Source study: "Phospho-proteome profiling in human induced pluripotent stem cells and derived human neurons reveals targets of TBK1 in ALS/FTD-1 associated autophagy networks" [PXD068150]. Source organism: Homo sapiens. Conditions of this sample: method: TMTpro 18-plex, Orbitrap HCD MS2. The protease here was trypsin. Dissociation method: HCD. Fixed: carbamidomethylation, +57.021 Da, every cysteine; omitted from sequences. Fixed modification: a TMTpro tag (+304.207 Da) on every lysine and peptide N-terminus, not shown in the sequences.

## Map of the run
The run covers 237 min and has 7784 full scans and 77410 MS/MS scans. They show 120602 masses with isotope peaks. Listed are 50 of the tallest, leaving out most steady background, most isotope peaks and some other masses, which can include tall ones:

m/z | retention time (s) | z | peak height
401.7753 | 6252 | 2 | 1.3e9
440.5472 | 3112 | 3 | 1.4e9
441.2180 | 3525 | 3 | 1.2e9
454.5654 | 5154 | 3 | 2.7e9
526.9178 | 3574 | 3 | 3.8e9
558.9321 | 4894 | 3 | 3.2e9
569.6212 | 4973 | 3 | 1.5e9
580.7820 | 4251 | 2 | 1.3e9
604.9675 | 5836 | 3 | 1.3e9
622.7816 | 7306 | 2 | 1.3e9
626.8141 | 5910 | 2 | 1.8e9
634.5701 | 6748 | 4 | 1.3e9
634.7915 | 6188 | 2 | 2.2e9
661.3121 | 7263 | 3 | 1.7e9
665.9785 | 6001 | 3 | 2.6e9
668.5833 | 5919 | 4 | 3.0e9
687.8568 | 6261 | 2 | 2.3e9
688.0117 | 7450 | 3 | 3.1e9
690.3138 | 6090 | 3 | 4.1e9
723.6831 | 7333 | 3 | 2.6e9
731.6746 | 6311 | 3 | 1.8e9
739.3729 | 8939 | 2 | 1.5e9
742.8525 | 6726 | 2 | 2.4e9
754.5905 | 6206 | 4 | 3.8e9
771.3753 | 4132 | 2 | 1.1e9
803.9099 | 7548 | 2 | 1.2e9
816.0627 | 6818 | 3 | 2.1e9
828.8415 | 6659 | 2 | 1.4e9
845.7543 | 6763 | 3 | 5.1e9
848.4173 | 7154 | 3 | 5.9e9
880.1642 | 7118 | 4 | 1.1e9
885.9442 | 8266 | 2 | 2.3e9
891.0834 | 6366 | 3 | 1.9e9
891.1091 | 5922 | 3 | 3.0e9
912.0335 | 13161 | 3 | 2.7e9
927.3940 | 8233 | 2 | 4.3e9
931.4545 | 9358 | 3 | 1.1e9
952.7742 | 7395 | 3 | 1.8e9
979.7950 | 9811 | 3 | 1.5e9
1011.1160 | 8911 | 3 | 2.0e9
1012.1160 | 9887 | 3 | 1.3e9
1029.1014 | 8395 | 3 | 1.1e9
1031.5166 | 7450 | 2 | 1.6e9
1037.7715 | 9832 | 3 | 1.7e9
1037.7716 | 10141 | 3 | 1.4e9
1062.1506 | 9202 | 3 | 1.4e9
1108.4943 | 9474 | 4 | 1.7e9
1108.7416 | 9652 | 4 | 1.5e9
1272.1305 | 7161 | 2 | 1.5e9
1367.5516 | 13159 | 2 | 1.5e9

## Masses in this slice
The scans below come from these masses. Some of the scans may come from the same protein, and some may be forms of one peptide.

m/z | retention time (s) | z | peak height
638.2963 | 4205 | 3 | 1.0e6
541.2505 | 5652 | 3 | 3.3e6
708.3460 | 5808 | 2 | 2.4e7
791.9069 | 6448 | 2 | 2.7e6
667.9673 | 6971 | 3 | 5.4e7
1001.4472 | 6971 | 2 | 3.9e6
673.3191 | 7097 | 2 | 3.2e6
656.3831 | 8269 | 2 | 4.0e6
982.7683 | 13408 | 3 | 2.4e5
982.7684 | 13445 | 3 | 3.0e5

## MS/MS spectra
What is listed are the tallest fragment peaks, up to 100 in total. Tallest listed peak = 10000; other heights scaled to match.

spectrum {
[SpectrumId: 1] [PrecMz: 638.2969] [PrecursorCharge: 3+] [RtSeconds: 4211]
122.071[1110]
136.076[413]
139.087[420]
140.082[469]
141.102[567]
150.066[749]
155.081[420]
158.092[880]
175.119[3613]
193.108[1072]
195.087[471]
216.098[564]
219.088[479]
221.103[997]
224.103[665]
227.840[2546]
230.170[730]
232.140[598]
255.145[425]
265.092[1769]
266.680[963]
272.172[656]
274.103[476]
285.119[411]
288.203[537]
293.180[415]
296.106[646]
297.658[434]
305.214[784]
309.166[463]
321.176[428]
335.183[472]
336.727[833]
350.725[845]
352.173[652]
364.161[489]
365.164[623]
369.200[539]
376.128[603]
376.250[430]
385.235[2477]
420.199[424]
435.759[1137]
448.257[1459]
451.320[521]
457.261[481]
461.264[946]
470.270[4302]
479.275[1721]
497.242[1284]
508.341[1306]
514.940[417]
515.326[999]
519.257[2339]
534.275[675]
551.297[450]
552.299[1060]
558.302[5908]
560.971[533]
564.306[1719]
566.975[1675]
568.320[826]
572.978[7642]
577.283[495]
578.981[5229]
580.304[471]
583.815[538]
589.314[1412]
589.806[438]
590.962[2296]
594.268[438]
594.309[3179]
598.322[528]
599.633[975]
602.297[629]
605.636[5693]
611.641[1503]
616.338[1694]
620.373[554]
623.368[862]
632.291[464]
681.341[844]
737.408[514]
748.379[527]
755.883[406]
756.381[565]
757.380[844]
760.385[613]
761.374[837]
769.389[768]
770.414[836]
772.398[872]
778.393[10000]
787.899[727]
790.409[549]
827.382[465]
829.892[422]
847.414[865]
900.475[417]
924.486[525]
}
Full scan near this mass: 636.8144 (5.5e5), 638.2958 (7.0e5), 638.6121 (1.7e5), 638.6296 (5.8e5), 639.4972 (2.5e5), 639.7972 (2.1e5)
Match: ARPAS[+79.9663]TS[+79.9663]PSPGAHGR - fairly confident
Source protein: Serine/arginine repetitive matrix protein 3 (SRRM3, A6NNA2)
Matched peaks: 158.092: y1-NH3; 175.119: y1; 232.140: y2; 266.680: b2(2+); 297.658: y6(2+); 305.214: intact tag; 350.725: b4(2+); 352.173: y3-NH3; 369.200: y3; 376.250: b1; 385.235: b5-H3PO4(2+); 420.199: internal PGAHG; 435.759: b6-H3PO4(2+); 515.326: b2-NH3; 519.257: b7-H3PO4(2+); 577.283: y6-NH3; 594.309: y6; 605.636: precursor-H3PO4(3+); 632.291: precursor-H2O(3+); 681.341: y7; 760.385: y8-H2O; 761.374: y8-NH3; 778.393: y8; 847.414: y9-H3PO4

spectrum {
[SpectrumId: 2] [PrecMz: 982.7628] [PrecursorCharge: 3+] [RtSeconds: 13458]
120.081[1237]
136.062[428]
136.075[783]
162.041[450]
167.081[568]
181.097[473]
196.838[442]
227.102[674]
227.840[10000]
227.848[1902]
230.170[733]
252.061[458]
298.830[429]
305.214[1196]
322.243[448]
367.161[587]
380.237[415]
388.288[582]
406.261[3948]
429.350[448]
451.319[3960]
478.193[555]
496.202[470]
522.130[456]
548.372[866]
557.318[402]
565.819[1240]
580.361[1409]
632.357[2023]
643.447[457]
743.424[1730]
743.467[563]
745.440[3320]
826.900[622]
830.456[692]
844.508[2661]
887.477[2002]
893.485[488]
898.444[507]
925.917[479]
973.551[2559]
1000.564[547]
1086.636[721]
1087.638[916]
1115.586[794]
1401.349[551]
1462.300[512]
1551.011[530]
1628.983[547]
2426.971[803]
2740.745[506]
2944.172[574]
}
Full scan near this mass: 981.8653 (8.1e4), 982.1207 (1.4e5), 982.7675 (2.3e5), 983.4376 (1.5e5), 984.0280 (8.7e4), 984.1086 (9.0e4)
Match: TPELVELS[+79.9663]S[+79.9663]DS[+79.9663]EDLGSYEK - fairly confident
Source protein: E3 ubiquitin-protein ligase Topors (TOPORS, Q9NS56)
Matched peaks: 136.075: imm(Y); 227.102: internal PE; 305.214: intact tag; 406.261: b1; 451.319: y1; 580.361: y2; 632.357: b3; 743.424: y3; 745.440: b4; 830.456: y4; 844.508: b5; 887.477: y5; 973.551: b6; 1000.564: y6; 1086.636: b7; 1087.638: b7 iso1; 1115.586: y7

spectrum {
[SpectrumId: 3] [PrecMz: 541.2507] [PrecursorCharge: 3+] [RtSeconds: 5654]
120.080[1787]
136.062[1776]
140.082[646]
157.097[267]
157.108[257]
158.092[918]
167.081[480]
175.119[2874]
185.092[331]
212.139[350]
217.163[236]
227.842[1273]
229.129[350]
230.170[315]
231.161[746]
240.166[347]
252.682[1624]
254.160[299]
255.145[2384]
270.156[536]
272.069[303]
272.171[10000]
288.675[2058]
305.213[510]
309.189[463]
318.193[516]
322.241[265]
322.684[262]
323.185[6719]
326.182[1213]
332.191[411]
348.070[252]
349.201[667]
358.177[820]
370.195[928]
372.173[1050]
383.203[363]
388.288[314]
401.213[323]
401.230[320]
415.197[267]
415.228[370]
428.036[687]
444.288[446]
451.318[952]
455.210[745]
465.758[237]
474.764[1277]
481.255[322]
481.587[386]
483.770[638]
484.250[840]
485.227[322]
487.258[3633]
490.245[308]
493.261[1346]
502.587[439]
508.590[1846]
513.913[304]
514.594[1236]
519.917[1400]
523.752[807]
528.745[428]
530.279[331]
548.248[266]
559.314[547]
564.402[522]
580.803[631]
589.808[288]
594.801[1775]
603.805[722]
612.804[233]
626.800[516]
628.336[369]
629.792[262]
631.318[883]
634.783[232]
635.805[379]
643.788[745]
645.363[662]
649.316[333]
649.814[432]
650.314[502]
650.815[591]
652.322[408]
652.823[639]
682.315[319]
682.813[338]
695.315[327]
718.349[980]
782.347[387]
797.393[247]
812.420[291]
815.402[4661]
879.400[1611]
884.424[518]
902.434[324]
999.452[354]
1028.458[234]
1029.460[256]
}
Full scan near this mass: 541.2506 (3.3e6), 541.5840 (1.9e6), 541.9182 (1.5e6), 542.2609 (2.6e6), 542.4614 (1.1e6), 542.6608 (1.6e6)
Match: RDS[+79.9663]PSFM[+15.9949]EPR - confident
Source protein: Serine/arginine repetitive matrix protein 3 (SRRM3, A6NNA2)
Matched peaks: 120.080: imm(F); 157.097: internal PS-CO; 157.108: y1-H2O; 158.092: y1-NH3; 167.081: internal PS-H2O; 175.119: y1; 185.092: internal PS; 231.161: b1(2+); 254.160: y2-H2O; 255.145: y2-NH3; 272.171: y2; 288.675: b2(2+); 305.213: intact tag; 323.185: b3-H3PO4(2+); 372.173: b3(2+); 383.203: y3-H2O; 401.213: y3; 415.228: b5-H3PO4(2+); 455.210: b5-H2O(2+); 484.250: y4-CH4SO; 508.590: precursor-H3PO4(3+); 519.917: precursor-CH4SO(3+); 528.745: b6-H2O(2+); 548.248: y4; 559.314: b2-NH3; 626.800: b8-H3PO4(2+); 631.318: y5-CH4SO; 645.363: b3-H3PO4; 695.315: y5; 718.349: y6-CH4SO; 782.347: y6; 815.402: y7-CH4SO; 879.400: y7

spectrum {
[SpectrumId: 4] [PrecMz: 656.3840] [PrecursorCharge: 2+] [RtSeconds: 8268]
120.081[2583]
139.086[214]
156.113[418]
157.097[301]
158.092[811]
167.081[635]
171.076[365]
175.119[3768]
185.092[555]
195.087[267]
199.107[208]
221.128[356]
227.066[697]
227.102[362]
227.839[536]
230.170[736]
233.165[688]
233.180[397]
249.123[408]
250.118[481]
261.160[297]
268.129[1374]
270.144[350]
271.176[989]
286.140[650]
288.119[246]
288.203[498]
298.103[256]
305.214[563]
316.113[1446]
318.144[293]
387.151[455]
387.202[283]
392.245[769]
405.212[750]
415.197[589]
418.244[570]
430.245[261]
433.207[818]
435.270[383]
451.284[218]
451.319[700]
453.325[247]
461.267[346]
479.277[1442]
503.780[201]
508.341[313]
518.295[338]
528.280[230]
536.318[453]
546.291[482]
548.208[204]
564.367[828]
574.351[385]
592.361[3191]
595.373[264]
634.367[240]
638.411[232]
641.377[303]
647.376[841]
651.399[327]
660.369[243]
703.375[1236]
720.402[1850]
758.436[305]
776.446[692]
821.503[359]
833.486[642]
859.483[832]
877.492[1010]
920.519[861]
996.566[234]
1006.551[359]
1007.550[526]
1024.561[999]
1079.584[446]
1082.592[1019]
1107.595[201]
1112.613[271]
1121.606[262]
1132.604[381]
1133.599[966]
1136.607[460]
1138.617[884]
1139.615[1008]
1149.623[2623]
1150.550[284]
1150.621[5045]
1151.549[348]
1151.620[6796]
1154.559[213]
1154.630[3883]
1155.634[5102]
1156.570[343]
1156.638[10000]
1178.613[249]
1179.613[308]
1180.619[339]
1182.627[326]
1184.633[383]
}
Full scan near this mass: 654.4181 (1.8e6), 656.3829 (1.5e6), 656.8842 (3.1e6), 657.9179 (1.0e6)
Match: SSLPSTFIR - confident
Source protein: Sal-like protein 4 (SALL4, Q9UJQ4)
Matched peaks: 120.081: imm(F); 158.092: y1-NH3; 175.119: y1; 268.129: internal PST-H2O; 271.176: y2-NH3; 286.140: internal PST; 288.203: y2; 305.214: intact tag; 392.245: b1; 418.244: y3-NH3; 433.207: internal PSTF; 435.270: y3; 451.284: a2; 461.267: b2-H2O; 479.277: b2; 536.318: y4; 546.291: internal PSTFI; 564.367: a3; 574.351: b3-H2O; 592.361: b3; 647.376: precursor-H2O(2+); 703.375: y6-NH3; 720.402: y6; 758.436: b5-H2O; 776.446: b5; 833.486: y7; 859.483: b6-H2O; 877.492: b6; 920.519: y8; 996.566: a7; 1006.551: b7-H2O; 1024.561: b7

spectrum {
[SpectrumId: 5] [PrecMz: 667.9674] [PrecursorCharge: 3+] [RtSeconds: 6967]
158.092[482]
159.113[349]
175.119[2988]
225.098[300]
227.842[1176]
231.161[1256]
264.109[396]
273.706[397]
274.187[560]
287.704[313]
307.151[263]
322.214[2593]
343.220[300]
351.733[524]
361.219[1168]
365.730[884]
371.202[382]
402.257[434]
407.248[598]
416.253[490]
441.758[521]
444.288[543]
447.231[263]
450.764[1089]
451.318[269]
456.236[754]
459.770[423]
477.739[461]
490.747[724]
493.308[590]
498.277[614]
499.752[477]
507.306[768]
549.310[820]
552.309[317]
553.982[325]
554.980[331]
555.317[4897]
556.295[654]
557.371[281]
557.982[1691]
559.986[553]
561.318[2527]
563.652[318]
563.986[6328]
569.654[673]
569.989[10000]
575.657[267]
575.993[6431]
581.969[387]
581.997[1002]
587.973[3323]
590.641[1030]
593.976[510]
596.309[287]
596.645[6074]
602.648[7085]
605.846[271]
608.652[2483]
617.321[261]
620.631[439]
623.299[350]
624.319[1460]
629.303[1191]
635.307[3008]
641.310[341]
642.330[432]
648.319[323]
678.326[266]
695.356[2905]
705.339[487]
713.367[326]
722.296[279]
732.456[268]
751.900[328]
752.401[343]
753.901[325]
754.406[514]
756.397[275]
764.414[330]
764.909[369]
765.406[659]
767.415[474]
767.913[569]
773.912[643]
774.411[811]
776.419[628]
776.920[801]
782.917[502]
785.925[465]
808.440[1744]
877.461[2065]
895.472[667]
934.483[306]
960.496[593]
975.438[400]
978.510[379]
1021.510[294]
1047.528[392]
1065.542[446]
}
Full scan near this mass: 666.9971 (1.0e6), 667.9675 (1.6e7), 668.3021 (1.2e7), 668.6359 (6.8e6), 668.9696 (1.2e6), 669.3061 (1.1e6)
Match: RLS[+79.9663]ST[+79.9663]SLAS[+79.9663]GHSVR - tentative / RLS[+79.9663]STS[+79.9663]LAS[+79.9663]GHSVR - doubtful / RLS[+79.9663]S[+79.9663]TSLAS[+79.9663]GHSVR - doubtful
The peaks do not settle the modification site.
Source protein: Serine/threonine-protein kinase D2 (PRKD2, Q9BZL6)
Matched peaks under the best match: 158.092: y1-NH3; 175.119: y1; 231.161: b1(2+); 274.187: y2; 287.704: b2(2+); 322.214: b3-H3PO4(2+); 361.219: y3; 365.730: b4-H3PO4(2+); 371.202: b3(2+); 456.236: b5-H3PO4(2+); 498.277: y4; 499.752: b6-H3PO4(2+); 556.295: b7-H3PO4(2+); 557.371: b2-NH3; 624.319: y6-H3PO4; 635.307: precursor-H3PO4(3+); 695.356: y7-H3PO4; 722.296: y6; 808.440: y8-H3PO4; 895.472: y9-H3PO4; 975.438: y9-H2O

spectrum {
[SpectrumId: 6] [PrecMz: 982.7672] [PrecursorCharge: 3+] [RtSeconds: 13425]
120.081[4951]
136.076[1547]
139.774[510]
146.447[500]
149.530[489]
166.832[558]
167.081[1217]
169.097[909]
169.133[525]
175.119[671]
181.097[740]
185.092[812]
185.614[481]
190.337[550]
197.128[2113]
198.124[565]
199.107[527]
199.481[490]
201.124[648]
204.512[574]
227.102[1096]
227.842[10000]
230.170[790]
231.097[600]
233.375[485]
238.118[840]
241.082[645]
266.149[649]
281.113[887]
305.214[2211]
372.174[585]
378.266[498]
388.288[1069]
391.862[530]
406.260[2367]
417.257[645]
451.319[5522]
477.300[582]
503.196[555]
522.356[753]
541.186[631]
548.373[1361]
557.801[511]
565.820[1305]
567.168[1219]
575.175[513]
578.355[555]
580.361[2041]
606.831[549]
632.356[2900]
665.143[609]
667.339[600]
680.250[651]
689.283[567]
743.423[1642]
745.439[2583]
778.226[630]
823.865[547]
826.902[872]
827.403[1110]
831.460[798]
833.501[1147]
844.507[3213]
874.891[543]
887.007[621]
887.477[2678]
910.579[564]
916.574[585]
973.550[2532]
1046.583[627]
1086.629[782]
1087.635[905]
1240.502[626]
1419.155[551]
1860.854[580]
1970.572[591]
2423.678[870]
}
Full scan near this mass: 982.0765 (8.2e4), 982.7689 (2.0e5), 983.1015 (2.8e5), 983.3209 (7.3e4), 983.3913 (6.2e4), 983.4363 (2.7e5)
The same precursor as scan 2. Shared peaks include scan 2's b4, b5, b6, b7, y1, y2, y3 and y5.
Match: TPELVELS[+79.9663]S[+79.9663]DS[+79.9663]EDLGSYEK - fairly confident
Source protein: E3 ubiquitin-protein ligase Topors (TOPORS, Q9NS56)
Matched peaks: 136.076: imm(Y); 305.214: intact tag; 378.266: a1; 406.260: b1; 451.319: y1; 580.361: y2; 632.356: b3; 743.423: y3; 745.439: b4; 844.507: b5; 887.477: y5; 973.550: b6; 1086.629: b7; 1087.635: b7 iso1

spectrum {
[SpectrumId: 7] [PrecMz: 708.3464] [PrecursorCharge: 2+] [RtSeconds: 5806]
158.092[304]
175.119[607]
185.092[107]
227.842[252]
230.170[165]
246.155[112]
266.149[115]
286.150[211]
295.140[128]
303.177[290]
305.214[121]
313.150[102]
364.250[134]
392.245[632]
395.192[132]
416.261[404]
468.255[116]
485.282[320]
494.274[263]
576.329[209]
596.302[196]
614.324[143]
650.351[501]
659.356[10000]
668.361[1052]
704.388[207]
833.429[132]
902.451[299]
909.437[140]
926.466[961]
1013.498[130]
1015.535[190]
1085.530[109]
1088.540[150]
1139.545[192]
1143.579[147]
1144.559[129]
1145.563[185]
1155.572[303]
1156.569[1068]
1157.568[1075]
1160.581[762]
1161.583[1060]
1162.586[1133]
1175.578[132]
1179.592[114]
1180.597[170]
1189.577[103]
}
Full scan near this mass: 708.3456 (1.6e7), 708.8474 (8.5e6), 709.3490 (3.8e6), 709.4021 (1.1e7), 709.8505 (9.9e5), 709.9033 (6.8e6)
Match: SPSQES[+79.9663]IGAR - confident
Source protein: Caskin-2 (CASKIN2, Q8WXE0)
Matched peaks: 158.092: y1-NH3; 175.119: y1; 185.092: internal PS; 246.155: y2; 286.150: y3-NH3; 295.140: internal PSQ-H2O; 303.177: y3; 305.214: intact tag; 313.150: internal PSQ; 364.250: a1; 392.245: b1; 416.261: y4; 485.282: y5-H3PO4; 576.329: b3; 614.324: y6-H3PO4; 659.356: precursor-H3PO4(2+); 704.388: b4; 833.429: b5; 902.451: b6-H3PO4; 926.466: y9-H3PO4; 1015.535: b7-H3PO4

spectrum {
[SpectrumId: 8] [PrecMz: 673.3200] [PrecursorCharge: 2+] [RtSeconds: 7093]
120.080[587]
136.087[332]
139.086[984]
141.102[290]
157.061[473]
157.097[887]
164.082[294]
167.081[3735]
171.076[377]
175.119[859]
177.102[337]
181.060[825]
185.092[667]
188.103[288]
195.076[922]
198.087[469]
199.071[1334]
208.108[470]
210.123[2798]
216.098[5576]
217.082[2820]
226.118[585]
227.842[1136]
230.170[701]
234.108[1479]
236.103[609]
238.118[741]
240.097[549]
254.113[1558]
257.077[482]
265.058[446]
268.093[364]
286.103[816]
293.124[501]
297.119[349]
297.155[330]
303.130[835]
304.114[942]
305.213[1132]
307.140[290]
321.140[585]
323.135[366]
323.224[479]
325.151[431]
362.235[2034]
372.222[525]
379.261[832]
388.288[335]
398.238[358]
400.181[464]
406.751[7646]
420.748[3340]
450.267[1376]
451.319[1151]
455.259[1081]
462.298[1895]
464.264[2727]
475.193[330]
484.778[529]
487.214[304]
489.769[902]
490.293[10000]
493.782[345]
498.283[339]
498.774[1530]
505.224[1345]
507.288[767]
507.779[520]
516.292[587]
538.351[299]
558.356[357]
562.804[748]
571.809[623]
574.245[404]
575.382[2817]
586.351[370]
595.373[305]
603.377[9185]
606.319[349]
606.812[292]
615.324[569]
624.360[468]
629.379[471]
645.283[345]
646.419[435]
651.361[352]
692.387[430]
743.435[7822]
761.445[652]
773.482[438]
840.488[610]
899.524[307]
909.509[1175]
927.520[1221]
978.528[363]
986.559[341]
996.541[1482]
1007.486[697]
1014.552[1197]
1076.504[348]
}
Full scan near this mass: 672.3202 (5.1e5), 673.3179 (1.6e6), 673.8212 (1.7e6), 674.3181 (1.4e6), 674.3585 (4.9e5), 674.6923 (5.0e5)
Match: no peptide assigned

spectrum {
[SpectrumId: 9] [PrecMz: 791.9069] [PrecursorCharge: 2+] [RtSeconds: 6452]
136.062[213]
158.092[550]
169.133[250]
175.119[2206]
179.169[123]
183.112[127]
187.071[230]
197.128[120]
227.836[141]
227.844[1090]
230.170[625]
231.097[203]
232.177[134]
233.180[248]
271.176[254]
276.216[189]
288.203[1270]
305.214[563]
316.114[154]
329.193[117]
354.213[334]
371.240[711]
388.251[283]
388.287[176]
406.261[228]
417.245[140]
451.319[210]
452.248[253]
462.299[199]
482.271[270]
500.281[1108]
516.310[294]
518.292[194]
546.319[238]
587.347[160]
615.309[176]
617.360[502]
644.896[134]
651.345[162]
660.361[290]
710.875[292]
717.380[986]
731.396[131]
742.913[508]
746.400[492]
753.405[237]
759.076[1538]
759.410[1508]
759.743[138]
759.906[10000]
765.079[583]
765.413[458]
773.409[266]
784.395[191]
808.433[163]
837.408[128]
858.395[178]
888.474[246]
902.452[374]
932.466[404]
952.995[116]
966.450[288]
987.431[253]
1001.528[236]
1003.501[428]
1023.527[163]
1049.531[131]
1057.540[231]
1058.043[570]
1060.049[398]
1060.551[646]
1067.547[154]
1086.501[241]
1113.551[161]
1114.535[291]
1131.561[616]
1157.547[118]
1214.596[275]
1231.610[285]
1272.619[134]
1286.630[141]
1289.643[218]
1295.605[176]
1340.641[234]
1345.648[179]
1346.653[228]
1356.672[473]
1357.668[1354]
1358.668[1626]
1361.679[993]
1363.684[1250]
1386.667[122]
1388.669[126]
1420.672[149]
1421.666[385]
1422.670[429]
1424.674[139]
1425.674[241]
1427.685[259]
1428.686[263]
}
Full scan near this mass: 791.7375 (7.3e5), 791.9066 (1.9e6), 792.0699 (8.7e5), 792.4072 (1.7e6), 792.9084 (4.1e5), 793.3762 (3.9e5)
Match: M[+15.9949]QAGEEVTELR - confident
Source protein: RNA-binding protein 26 (RBM26, Q5T8P6)
Matched peaks: 158.092: y1-NH3; 175.119: y1; 271.176: y2-NH3; 288.203: y2; 305.214: intact tag; 417.245: y3; 452.248: b1; 500.281: y4-H2O; 516.310: b2-CH4SO; 518.292: y4; 587.347: b3-CH4SO; 617.360: y5; 651.345: b3; 746.400: y6; 759.906: precursor-CH4SO(2+); 773.409: b5-CH4SO; 837.408: b5; 902.452: b6-CH4SO; 932.466: y8; 966.450: b6; 1003.501: y9; 1113.551: y10-H2O; 1114.535: y10-NH3; 1131.561: y10; 1231.610: b9-CH4SO; 1295.605: b9

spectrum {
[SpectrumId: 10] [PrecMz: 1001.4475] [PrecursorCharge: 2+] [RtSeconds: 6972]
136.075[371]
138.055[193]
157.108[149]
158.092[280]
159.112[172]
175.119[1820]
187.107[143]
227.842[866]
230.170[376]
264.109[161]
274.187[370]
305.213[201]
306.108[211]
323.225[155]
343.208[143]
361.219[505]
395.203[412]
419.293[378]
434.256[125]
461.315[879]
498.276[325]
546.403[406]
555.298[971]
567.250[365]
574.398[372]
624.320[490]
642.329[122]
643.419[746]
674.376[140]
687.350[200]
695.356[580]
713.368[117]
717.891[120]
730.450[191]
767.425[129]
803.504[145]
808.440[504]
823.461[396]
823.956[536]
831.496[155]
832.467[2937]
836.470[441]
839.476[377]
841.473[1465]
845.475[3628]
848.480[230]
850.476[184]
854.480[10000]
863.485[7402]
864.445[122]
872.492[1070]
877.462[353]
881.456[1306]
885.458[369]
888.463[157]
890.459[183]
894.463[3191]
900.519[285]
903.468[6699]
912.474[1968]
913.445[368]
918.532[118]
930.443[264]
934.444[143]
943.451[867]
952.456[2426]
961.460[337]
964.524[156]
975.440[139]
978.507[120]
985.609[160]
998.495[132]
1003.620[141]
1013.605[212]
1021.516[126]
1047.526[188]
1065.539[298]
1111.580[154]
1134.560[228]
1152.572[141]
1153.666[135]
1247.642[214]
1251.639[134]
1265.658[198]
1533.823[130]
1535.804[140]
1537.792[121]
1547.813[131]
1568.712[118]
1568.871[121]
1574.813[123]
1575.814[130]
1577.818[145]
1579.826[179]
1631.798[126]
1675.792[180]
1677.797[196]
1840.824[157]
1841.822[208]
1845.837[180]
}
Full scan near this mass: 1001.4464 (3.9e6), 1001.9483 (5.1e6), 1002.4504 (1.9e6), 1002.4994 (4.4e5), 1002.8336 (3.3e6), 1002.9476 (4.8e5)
Match: RLS[+79.9663]STS[+79.9663]LAS[+79.9663]GHSVR - leaning / RLSS[+79.9663]TS[+79.9663]LAS[+79.9663]GHSVR - doubtful / RLSST[+79.9663]S[+79.9663]LAS[+79.9663]GHSVR - doubtful
The peaks do not settle the modification site.
Source protein: Serine/threonine-protein kinase D2 (PRKD2, Q9BZL6)
Matched peaks under the best match: 157.108: y1-H2O; 158.092: y1-NH3; 175.119: y1; 274.187: y2; 305.213: intact tag; 343.208: y3-H2O; 361.219: y3; 461.315: b1; 498.276: y4; 546.403: a2; 555.298: y5; 574.398: b2; 624.320: y6-H3PO4; 643.419: b3-H3PO4; 695.356: y7-H3PO4; 730.450: b4-H3PO4; 808.440: y8-H3PO4; 831.496: b5-H3PO4; 952.456: precursor-H3PO4(2+); 975.440: y9-H3PO4; 998.495: b6-H3PO4; 1111.580: b7-H3PO4

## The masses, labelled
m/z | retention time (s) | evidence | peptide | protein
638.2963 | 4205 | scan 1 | ARPAS[+79.9663]TS[+79.9663]PSPGAHGR | SRRM3
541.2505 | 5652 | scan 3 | RDS[+79.9663]PSFM[+15.9949]EPR | SRRM3
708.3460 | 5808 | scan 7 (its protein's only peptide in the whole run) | SPSQES[+79.9663]IGAR | CASKIN2 (rests on one peptide)
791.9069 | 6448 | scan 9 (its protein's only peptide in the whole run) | M[+15.9949]QAGEEVTELR | RBM26 (rests on one peptide)
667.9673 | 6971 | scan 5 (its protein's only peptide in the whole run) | RLS[+79.9663]ST[+79.9663]SLAS[+79.9663]GHSVR (site uncertain) | PRKD2 (rests on one peptide)
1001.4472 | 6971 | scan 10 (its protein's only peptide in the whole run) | RLS[+79.9663]STS[+79.9663]LAS[+79.9663]GHSVR (site uncertain) | PRKD2 (rests on one peptide)
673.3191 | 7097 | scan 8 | no label | -
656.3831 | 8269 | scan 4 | SSLPSTFIR | SALL4
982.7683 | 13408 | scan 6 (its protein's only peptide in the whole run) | TPELVELS[+79.9663]S[+79.9663]DS[+79.9663]EDLGSYEK | TOPORS (rests on one peptide)
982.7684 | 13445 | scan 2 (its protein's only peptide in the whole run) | TPELVELS[+79.9663]S[+79.9663]DS[+79.9663]EDLGSYEK | TOPORS (rests on one peptide)

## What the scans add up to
- Scans 1 and 3: 2 peptides of Serine/arginine repetitive matrix protein 3 (SRRM3, A6NNA2). These scans cover residues 465-479 and 565-574 of its 597 residues.